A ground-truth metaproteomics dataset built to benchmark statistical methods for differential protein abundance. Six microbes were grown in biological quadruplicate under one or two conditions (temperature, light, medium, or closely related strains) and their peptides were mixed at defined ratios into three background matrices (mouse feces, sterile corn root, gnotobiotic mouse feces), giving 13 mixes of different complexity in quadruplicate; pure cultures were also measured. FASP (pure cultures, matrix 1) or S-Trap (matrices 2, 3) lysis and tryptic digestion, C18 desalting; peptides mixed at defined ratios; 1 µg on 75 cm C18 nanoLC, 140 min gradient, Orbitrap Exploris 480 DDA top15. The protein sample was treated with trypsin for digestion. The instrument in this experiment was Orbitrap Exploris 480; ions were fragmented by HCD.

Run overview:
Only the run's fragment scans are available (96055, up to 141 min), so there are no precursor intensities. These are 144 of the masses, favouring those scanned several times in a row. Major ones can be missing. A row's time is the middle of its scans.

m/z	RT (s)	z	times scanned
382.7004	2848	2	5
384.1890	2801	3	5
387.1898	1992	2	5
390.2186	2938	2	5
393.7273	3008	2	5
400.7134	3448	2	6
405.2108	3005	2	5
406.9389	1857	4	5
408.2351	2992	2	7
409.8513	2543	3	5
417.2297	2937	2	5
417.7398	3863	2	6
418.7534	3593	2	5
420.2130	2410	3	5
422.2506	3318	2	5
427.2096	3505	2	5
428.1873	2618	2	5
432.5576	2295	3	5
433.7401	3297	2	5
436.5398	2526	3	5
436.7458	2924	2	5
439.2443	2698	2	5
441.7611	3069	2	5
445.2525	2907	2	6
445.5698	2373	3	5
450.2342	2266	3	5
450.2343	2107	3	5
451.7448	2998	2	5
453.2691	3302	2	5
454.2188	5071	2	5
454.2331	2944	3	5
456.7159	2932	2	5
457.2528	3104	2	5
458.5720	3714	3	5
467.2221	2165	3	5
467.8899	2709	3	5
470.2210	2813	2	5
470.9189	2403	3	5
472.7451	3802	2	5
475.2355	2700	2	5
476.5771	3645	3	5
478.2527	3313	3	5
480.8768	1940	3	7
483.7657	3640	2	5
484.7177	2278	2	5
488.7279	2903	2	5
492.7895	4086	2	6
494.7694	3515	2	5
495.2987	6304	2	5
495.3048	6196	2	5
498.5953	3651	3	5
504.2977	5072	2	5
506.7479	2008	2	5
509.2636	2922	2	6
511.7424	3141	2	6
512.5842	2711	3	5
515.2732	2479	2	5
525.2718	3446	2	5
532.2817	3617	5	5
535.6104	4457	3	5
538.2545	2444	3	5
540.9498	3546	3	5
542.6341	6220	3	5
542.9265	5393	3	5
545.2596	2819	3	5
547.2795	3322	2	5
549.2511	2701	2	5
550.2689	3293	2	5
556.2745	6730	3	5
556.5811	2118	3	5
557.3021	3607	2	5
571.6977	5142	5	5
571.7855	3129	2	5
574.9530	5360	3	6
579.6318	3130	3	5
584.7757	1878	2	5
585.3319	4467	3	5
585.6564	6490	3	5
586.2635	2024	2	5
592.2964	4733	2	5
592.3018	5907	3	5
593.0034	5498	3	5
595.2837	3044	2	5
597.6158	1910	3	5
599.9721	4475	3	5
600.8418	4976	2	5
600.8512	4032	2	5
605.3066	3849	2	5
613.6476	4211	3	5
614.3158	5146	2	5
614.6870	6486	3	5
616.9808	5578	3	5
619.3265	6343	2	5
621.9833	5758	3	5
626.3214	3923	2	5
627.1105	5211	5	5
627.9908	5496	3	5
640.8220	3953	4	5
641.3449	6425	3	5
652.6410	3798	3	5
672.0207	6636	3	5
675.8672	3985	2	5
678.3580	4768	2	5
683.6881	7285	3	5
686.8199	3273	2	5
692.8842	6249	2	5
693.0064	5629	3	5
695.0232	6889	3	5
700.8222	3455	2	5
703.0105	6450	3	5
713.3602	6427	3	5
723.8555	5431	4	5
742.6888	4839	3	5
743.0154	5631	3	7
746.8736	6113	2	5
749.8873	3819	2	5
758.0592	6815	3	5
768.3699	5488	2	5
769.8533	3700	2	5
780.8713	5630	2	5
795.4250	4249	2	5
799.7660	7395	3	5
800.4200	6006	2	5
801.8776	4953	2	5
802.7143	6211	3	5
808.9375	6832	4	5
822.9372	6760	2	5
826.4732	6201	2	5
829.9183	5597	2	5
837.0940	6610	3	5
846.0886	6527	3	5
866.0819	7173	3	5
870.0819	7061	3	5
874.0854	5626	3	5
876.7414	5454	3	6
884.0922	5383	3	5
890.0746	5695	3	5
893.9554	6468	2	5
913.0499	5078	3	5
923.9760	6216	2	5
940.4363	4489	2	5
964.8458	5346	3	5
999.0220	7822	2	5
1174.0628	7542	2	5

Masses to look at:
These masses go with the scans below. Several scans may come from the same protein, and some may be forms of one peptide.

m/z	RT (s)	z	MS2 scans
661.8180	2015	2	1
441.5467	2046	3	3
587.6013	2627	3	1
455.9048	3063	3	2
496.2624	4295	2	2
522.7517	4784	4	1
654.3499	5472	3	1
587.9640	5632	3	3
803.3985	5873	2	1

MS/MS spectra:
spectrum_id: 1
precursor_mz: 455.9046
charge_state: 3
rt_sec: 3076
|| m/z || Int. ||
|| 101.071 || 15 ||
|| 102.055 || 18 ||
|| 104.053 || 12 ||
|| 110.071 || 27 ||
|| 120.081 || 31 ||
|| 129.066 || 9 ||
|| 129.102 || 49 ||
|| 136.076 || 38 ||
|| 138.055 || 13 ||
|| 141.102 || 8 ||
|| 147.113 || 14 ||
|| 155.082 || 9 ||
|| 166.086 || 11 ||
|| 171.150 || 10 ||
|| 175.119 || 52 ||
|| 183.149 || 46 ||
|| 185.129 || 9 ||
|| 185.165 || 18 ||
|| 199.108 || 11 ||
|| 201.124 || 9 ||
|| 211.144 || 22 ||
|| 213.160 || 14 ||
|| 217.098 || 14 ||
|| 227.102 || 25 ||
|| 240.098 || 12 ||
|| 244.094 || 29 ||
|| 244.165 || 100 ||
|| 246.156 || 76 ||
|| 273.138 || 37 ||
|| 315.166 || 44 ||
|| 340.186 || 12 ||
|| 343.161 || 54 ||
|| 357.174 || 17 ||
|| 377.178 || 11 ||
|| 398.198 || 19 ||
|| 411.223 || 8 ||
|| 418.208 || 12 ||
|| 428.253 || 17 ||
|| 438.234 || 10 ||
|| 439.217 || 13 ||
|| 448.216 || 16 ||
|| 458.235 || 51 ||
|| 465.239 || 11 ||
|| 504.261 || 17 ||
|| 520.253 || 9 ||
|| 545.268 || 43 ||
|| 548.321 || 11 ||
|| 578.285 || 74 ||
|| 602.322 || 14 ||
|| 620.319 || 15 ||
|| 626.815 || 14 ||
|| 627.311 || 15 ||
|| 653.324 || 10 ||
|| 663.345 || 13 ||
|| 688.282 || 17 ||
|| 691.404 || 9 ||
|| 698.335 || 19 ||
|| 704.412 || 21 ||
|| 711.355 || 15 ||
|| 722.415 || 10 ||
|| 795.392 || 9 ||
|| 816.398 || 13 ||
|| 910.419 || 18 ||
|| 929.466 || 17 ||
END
Identified fragments: 175.12 [y1 +R], 246.16 [y2 +A], 458.24 [y4 +PD], 929.47 [y8], 465.24 [y8++], 578.29 [y10++ +PE], 626.82 [y11++ +P], 418.21 [y11+++], 211.14 [b2 +LP], 183.15 [a2], 340.19 [internal-PEL], 698.34 [internal-PELKDD], 102.06 [E immonium], 627.31 [y11++ M+1]
Sequence: LPPELKDDPDAR (0.99)
From: PNPLA domain-containing protein (pRL90173, Q1M912, Rhizobium johnstonii)

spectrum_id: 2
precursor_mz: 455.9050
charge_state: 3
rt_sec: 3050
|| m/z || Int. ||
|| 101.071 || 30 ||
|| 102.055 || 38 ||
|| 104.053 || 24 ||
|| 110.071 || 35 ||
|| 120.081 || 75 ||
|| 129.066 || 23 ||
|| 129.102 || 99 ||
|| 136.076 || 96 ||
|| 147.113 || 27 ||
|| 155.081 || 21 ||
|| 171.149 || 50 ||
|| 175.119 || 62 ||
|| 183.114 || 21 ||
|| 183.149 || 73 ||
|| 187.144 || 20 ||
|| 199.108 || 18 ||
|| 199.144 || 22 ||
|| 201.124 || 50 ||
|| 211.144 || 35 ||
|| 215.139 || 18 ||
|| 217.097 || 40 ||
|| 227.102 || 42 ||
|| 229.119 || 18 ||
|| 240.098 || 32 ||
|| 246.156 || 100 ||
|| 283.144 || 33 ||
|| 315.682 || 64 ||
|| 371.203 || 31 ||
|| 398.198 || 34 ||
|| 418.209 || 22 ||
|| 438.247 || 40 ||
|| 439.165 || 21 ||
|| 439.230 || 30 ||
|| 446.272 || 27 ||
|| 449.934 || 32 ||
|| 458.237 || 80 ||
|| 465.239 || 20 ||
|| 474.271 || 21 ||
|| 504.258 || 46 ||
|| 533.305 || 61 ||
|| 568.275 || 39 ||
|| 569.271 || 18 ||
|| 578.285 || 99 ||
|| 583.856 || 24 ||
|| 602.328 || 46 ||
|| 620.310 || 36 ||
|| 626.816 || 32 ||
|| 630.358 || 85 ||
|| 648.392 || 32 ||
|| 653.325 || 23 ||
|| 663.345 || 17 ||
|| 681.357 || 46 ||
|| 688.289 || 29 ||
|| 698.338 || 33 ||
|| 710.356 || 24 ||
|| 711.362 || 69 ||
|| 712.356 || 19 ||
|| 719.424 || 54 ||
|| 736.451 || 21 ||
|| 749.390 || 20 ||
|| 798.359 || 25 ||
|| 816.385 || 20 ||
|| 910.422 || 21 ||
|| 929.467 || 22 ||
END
The same precursor as scan 1 and at about the same time. Recurring here: scan 1's y1, y2, y4, y8, y8++, y10++, y11++ and y11+++.
Identified fragments: 175.12 [y1 +R], 246.16 [y2 +A], 458.24 [y4 +PD], 688.29 [y6 +DD], 816.39 [y7 +K], 929.47 [y8 +L], 465.24 [y8++], 578.29 [y10++ +PE], 626.82 [y11++ +P], 418.21 [y11+++], 211.14 [b2 +LP], 183.15 [a2], 698.34 [internal-PELKDD], 102.06 [E immonium]
Sequence: LPPELKDDPDAR (0.99)
From: PNPLA domain-containing protein (pRL90173, Q1M912, Rhizobium johnstonii)

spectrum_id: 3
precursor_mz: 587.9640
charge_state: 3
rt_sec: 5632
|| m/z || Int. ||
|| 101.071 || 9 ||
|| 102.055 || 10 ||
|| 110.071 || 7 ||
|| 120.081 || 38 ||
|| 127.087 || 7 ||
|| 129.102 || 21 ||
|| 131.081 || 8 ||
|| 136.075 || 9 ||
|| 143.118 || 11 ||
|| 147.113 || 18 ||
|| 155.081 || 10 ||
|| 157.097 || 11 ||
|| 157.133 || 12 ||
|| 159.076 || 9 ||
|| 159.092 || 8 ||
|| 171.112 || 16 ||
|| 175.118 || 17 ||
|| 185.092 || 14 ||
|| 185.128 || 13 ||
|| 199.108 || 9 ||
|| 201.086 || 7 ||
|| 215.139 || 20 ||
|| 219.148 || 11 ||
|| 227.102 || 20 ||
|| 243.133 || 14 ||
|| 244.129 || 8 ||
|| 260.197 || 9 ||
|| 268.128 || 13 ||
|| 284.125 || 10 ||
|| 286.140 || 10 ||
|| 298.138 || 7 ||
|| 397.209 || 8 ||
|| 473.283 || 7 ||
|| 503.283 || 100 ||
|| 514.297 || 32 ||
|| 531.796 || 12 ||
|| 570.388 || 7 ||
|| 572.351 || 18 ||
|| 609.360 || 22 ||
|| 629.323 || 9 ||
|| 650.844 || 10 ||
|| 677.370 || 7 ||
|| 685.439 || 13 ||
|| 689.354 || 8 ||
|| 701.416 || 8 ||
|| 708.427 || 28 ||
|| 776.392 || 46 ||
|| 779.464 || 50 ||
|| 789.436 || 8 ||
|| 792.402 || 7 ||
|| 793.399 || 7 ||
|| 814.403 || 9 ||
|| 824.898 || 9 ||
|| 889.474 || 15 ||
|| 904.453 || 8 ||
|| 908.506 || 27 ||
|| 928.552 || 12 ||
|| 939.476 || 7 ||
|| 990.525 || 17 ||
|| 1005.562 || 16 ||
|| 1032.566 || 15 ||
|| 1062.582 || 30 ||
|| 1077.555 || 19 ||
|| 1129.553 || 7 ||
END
Identified fragments: 175.12 [y1 +R], 1032.57 [y8], 824.90 [y14++], 171.11 [b2 +IG], 268.13 [b3-NH3], 143.12 [a2], 110.07 [H immonium], 136.08 [Y immonium]
Sequence: IGNDC(+57.02)AVTMVHLIYR (0.90)
From: PNPLA domain-containing protein (pRL90173, Q1M912, Rhizobium johnstonii)
Likely also present: LGPEAVYSVLK/2 at m/z 588.34, with 147.11 [y1], 260.20 [y2], 397.21 [b4], 609.36 [y5], 708.43 [y6], 779.46 [y7], 908.51 [y8], 1005.56 [y9], 1062.58 [y10]

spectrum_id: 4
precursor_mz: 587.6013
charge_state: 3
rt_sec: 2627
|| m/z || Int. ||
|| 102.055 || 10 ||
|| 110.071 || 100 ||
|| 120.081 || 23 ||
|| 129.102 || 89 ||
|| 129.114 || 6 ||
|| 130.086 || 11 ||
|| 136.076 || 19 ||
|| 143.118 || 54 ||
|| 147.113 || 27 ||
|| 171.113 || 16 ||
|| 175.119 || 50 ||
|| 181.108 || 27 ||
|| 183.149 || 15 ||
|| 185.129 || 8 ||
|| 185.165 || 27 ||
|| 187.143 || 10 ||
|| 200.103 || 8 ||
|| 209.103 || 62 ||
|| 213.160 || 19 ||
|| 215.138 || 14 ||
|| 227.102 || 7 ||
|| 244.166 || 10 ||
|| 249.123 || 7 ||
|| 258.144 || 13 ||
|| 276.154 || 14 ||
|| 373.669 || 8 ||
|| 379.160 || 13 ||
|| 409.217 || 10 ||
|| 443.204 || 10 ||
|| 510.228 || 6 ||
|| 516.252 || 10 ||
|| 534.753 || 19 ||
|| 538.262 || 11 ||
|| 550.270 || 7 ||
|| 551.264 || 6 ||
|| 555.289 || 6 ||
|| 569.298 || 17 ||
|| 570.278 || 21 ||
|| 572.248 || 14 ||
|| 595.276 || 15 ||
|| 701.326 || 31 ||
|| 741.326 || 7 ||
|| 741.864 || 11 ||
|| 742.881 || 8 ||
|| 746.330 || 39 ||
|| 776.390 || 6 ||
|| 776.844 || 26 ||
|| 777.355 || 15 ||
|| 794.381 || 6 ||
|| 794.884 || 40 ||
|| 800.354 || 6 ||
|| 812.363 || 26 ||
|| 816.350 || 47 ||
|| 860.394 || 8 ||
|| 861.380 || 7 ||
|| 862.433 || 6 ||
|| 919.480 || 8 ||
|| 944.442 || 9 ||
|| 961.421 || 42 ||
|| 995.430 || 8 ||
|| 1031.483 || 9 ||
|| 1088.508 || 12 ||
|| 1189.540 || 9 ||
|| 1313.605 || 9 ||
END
Identified fragments: 175.12 [y1 +R], 409.22 [y3 +FS], 538.26 [y4 +E], 701.33 [y5 +Y], 816.35 [y6 +D], 944.44 [y7 +K], 1031.48 [y8 +S], 516.25 [y8++], 1088.51 [y9 +G], 1189.54 [y10 +T], 595.28 [y10++], 741.33 [y12++ +YE], 776.84 [y13++ +A], 812.36 [y14++ +A], 209.10 [b2 +HA], 443.20 [b4 +AY], 572.25 [b5 +E], 181.11 [a2], 102.06 [E immonium], 110.07 [H immonium], 120.08 [F immonium], 129.11 [R immonium], 136.08 [Y immonium]
Sequence: HAAYETGSKDYEFSR (0.99)
From: PNPLA domain-containing protein (pRL90173, Q1M912, Rhizobium johnstonii)

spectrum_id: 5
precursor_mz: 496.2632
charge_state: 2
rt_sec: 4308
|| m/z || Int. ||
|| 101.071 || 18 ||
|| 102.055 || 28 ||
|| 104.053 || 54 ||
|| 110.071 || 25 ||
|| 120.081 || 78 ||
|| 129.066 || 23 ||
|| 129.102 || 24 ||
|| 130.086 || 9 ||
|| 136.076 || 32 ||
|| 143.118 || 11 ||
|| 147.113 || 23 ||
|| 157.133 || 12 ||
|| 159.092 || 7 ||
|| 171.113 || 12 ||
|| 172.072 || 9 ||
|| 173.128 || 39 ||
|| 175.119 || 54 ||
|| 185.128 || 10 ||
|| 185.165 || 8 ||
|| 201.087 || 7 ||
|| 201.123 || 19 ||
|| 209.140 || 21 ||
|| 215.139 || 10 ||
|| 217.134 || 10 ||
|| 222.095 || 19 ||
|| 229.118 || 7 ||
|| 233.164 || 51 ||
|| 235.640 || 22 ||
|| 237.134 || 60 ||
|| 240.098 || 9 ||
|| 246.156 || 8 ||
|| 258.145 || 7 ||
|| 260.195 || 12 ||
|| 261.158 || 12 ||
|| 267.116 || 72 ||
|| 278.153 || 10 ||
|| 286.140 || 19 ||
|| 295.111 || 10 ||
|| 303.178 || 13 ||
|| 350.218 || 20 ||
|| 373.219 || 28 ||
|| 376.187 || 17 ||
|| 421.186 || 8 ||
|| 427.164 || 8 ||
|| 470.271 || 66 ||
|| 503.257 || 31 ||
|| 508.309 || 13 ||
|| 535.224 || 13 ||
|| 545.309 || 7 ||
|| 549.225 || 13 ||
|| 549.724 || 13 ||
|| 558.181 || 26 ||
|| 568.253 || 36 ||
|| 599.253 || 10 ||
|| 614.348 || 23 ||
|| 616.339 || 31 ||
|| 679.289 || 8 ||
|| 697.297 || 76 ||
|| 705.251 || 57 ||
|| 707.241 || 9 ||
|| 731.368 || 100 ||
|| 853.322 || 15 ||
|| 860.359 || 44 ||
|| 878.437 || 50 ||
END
Identified fragments: 175.12 [y1 +R], 303.18 [y2 +Q], 503.26 [y4 +AE], 616.34 [y5 +L], 731.37 [y6 +D], 878.44 [y7 +F], 261.16 [b2 +IF], 376.19 [b3 +D], 233.16 [a2], 101.07 [Q immonium], 102.06 [E immonium], 120.08 [F immonium]
Sequence: IFDLAEQR (0.95)
From: PNPLA domain-containing protein (pRL90173, Q1M912, Rhizobium johnstonii)
Likely also present: MYEFMDR/2 at m/z 496.20, with 295.11 [b2], 421.19 [y3], 568.25 [y4], 697.30 [y5], 860.36 [y6]

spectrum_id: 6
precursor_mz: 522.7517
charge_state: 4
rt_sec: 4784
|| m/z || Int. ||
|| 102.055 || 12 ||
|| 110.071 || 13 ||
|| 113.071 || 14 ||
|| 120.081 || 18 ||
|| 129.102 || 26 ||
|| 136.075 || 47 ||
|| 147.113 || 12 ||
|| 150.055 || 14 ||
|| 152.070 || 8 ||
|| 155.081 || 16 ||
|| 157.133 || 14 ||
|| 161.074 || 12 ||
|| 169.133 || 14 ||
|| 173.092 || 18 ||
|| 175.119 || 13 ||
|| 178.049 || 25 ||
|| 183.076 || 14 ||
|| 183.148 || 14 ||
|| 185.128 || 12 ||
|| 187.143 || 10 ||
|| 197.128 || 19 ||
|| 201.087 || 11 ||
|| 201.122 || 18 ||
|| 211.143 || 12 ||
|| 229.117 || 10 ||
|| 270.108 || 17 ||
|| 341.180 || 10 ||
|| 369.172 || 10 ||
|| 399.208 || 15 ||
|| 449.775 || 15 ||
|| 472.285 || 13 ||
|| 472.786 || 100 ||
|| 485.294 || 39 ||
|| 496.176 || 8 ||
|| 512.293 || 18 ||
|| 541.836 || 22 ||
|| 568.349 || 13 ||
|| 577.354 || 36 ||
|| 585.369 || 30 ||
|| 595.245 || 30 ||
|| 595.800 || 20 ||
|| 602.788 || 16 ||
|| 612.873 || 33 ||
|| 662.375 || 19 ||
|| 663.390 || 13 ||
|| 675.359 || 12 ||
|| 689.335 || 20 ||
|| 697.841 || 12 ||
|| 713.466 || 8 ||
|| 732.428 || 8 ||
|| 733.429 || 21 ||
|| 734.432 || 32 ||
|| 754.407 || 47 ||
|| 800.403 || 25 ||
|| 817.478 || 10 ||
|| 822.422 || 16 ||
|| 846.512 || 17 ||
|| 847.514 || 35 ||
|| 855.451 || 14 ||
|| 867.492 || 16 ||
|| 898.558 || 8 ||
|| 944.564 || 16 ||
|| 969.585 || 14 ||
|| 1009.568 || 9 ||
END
Identified fragments: 175.12 [y1 +R], 800.40 [y6], 697.84 [y11++], 496.18 [b5], 595.25 [b6 +V], 689.34 [y11-NH3++], 102.06 [E immonium], 110.07 [H immonium]
Sequence: AGHDDVVETLNHPDWLNR (0.75); or another sequence or form (0.25)
From: PNPLA domain-containing protein (pRL90173, Q1M912, Rhizobium johnstonii), if the peptide is right
Likely also present: KPTVAAADLAAIAGQKPVITR/4 at m/z 523.56, with 585.37 [y5], 713.47 [y6], 754.41 [b8], 867.49 [b9], 969.59 [y9], 1009.57 [b11]

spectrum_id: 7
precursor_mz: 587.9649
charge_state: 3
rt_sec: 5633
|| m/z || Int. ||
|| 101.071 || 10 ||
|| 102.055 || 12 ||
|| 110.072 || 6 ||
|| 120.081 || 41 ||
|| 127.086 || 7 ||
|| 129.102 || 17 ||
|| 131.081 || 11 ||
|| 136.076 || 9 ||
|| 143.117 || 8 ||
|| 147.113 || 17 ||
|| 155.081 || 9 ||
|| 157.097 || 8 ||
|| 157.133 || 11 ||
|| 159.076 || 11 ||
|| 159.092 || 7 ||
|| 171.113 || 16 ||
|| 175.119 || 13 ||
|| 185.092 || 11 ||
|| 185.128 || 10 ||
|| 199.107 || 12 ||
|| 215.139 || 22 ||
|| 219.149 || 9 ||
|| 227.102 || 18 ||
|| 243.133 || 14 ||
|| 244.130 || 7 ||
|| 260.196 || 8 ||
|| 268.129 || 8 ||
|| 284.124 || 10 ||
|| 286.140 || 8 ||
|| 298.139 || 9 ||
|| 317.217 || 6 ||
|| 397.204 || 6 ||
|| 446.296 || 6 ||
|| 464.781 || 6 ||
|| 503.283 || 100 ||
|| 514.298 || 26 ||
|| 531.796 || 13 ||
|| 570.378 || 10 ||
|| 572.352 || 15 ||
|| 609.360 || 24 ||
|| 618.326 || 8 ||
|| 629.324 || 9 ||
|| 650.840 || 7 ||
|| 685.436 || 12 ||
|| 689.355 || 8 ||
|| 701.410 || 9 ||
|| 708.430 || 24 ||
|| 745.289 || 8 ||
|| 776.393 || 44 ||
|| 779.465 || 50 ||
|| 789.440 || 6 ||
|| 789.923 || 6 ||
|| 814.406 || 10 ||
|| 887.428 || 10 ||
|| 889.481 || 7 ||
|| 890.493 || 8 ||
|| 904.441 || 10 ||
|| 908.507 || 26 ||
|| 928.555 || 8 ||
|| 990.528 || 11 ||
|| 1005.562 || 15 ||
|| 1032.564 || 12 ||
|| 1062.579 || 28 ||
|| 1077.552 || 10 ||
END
Same precursor as scan 3 and at about the same time. Shared peaks include that scan's b2, y1 and y8.
Identified fragments: 175.12 [y1 +R], 701.41 [y5], 1032.56 [y8 +TMV], 171.11 [b2 +IG], 268.13 [b3-NH3], 143.12 [a2], 110.07 [H immonium], 136.08 [Y immonium]
Sequence: IGNDC(+57.02)AVTMVHLIYR (0.90)
From: PNPLA domain-containing protein (pRL90173, Q1M912, Rhizobium johnstonii)
Likely also present: LGPEAVYSVLK/2 at m/z 588.34, with 147.11 [y1], 260.20 [y2], 446.30 [y4], 609.36 [y5], 708.43 [y6], 779.47 [y7], 908.51 [y8], 1005.56 [y9], 1062.58 [y10]

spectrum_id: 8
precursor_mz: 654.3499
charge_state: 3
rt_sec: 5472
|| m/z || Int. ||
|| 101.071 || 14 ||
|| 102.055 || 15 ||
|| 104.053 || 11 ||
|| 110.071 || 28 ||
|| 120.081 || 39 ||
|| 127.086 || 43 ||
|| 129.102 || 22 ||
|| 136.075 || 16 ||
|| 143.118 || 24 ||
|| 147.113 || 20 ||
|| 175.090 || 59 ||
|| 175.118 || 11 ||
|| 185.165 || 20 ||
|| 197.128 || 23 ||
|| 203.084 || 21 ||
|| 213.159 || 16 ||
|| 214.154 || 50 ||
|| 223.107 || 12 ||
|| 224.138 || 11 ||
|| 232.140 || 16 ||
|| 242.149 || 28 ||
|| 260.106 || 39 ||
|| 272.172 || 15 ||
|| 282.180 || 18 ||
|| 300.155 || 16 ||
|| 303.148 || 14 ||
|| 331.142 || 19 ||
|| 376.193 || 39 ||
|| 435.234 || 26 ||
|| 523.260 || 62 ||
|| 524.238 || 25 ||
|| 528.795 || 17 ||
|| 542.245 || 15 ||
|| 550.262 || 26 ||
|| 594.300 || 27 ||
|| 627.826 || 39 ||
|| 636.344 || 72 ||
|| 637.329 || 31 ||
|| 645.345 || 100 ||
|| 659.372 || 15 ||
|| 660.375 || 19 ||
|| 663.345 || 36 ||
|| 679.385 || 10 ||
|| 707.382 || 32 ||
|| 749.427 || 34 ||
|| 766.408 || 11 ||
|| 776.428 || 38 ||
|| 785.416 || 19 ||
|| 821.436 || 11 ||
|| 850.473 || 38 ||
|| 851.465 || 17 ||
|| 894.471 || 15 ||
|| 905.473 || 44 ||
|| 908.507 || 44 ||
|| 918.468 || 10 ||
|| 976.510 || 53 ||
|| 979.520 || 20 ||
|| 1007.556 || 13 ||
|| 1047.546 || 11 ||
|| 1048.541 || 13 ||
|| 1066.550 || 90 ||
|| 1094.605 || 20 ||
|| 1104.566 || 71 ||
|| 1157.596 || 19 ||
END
Identified fragments: 175.12 [y1 +R], 232.14 [y2 +G], 785.42 [y7], 1157.60 [y11], 627.83 [y12++ +P], 523.26 [b6], 594.30 [b7 +A], 707.38 [b8 +L], 637.33 [b14++], 679.39 [a8], 102.06 [E immonium], 110.07 [H immonium], 120.08 [F immonium]
Sequence: HVAASGALPPGFAPVEIDGR (0.90)
From: PNPLA domain-containing protein (pRL90173, Q1M912, Rhizobium johnstonii)

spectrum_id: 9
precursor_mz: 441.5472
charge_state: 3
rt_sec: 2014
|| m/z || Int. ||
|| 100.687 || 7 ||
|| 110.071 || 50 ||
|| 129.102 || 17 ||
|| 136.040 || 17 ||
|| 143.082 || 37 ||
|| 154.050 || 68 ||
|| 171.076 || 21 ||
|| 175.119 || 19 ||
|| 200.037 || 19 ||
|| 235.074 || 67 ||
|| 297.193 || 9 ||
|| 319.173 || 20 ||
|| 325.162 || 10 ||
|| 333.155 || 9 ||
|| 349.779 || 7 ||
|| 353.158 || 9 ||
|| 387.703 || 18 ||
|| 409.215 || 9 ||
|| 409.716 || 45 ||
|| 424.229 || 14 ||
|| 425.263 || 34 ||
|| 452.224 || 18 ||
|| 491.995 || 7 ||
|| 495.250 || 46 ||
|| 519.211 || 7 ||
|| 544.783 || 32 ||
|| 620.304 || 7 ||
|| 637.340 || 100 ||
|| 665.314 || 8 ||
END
Identified fragments: 175.12 [y1 +R], 425.26 [y3 +HL], 637.34 [y5 +PD], 319.17 [y5++], 387.70 [y6++ +H], 495.25 [y9++ +GGT], 544.78 [y10++ +V], 235.07 [b2 +SM(+15.99)], 171.08 [b2-CH4SO], 353.16 [internal-GGTH], 110.07 [H immonium]
Sequence: SM(+15.99)VGGTHPDHLR (0.99)
From: TetR family transcriptional regulator (RL2910, Q1MF74, Rhizobium johnstonii)

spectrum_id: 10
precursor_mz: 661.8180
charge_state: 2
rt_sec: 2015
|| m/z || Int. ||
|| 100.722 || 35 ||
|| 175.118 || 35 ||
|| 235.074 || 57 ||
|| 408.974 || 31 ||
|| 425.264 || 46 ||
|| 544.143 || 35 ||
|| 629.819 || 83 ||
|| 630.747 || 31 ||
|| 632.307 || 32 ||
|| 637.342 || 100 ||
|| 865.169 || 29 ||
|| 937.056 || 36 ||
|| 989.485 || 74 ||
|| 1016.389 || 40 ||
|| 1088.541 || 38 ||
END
Same neutral mass as scan 9, in a different charge state and at about the same time. Recurring here: that scan's b2, y1, y3 and y5.
Identified fragments: 175.12 [y1 +R], 425.26 [y3 +HL], 637.34 [y5 +PD], 989.49 [y9], 1088.54 [y10 +V], 235.07 [b2 +SM(+15.99)], 629.82 [prec-CH4SO++]
Sequence: SM(+15.99)VGGTHPDHLR (0.90)
From: TetR family transcriptional regulator (RL2910, Q1MF74, Rhizobium johnstonii)

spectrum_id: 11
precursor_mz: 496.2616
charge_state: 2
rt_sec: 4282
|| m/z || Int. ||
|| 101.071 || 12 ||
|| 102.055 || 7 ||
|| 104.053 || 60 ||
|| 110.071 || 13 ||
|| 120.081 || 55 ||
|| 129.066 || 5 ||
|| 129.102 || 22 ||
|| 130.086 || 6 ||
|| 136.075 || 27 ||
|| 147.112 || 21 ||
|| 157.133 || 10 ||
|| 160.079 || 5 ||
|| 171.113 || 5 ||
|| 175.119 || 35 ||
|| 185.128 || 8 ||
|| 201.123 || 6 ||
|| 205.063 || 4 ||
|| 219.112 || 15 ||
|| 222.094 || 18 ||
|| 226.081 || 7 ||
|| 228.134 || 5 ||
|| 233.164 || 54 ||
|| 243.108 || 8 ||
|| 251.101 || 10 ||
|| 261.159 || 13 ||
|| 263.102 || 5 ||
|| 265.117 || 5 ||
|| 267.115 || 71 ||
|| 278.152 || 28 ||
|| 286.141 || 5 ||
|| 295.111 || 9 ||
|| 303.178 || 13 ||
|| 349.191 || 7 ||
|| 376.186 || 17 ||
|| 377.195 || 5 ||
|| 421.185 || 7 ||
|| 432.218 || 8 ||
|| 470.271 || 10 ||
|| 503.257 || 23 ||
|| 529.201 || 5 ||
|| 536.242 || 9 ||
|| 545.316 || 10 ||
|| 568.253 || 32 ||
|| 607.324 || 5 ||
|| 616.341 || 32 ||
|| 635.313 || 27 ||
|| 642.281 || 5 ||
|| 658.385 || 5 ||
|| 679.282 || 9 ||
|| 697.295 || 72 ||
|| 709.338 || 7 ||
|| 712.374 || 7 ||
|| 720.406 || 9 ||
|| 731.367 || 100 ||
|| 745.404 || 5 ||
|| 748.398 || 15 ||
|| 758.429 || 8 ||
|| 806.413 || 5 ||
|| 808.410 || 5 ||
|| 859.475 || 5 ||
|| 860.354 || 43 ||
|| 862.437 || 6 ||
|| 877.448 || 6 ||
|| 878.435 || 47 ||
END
Same precursor as scan 5 and at about the same time. The peaks in common include that scan's b2, b3, y1, y2, y4, y5, y6 and y7.
Identified fragments: 175.12 [y1 +R], 303.18 [y2 +Q], 432.22 [y3 +E], 503.26 [y4 +A], 616.34 [y5 +L], 731.37 [y6 +D], 878.44 [y7 +F], 261.16 [b2 +IF], 376.19 [b3 +D], 233.16 [a2], 101.07 [Q immonium], 102.06 [E immonium], 120.08 [F immonium]
Sequence: IFDLAEQR (0.99)
From: PNPLA domain-containing protein (pRL90173, Q1M912, Rhizobium johnstonii)
Likely also present: MYEFMDR/2 at m/z 496.20, with 295.11 [b2], 421.19 [y3], 568.25 [y4], 697.30 [y5], 860.35 [y6]

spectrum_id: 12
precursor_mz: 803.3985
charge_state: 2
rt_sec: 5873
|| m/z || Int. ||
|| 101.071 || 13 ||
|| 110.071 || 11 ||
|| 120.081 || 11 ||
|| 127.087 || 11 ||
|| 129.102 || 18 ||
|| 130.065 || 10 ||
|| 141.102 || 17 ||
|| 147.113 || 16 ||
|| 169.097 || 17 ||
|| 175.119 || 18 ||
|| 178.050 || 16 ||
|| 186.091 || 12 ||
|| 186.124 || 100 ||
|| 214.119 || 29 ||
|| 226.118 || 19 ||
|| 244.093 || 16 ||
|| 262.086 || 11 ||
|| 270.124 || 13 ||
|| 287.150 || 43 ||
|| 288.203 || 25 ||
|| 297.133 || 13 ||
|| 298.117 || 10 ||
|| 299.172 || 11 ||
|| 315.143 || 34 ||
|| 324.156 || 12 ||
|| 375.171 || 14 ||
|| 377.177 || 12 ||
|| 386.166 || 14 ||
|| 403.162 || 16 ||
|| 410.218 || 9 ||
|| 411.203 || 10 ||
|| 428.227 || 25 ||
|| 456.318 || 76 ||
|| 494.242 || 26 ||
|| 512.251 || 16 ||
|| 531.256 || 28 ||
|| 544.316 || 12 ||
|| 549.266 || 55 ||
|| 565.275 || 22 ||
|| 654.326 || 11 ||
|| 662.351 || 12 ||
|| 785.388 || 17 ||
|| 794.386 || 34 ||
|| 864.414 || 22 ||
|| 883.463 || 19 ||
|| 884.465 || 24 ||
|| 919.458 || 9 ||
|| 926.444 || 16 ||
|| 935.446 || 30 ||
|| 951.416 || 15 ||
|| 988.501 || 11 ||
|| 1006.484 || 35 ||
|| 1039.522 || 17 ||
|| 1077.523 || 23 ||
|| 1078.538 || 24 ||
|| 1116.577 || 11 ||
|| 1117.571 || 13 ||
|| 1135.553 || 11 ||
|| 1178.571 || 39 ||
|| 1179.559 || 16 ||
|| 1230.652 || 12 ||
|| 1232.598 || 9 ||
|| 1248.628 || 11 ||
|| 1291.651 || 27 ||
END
Identified fragments: none made
Sequence: no peptide assigned

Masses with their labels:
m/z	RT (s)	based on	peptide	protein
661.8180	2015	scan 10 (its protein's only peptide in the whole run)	SM(+15.99)VGGTHPDHLR	TetR family transcriptional regulator (Q1MF74) (rests on one peptide)
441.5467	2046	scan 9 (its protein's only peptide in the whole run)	SM(+15.99)VGGTHPDHLR	TetR family transcriptional regulator (Q1MF74) (rests on one peptide)
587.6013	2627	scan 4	HAAYETGSKDYEFSR	PNPLA domain-containing protein (Q1M912)
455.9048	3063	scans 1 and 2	LPPELKDDPDAR	PNPLA domain-containing protein (Q1M912)
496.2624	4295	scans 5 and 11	IFDLAEQR	PNPLA domain-containing protein (Q1M912)
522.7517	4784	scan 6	AGHDDVVETLNHPDWLNR (uncertain)	PNPLA domain-containing protein (Q1M912), if the peptide is right
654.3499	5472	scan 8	HVAASGALPPGFAPVEIDGR	PNPLA domain-containing protein (Q1M912)
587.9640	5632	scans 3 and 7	IGNDC(+57.02)AVTMVHLIYR	PNPLA domain-containing protein (Q1M912)
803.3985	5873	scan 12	not assigned	-

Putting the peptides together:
- Scans 1, 2, 3, 4, 5, 7, 8 and 11: 5 peptides of PNPLA domain-containing protein (pRL90173, Q1M912, Rhizobium johnstonii). These scans cover residues 180-199, 283-294, 299-328 and 363-370 of its 376 residues. Scan 6 may belong here too.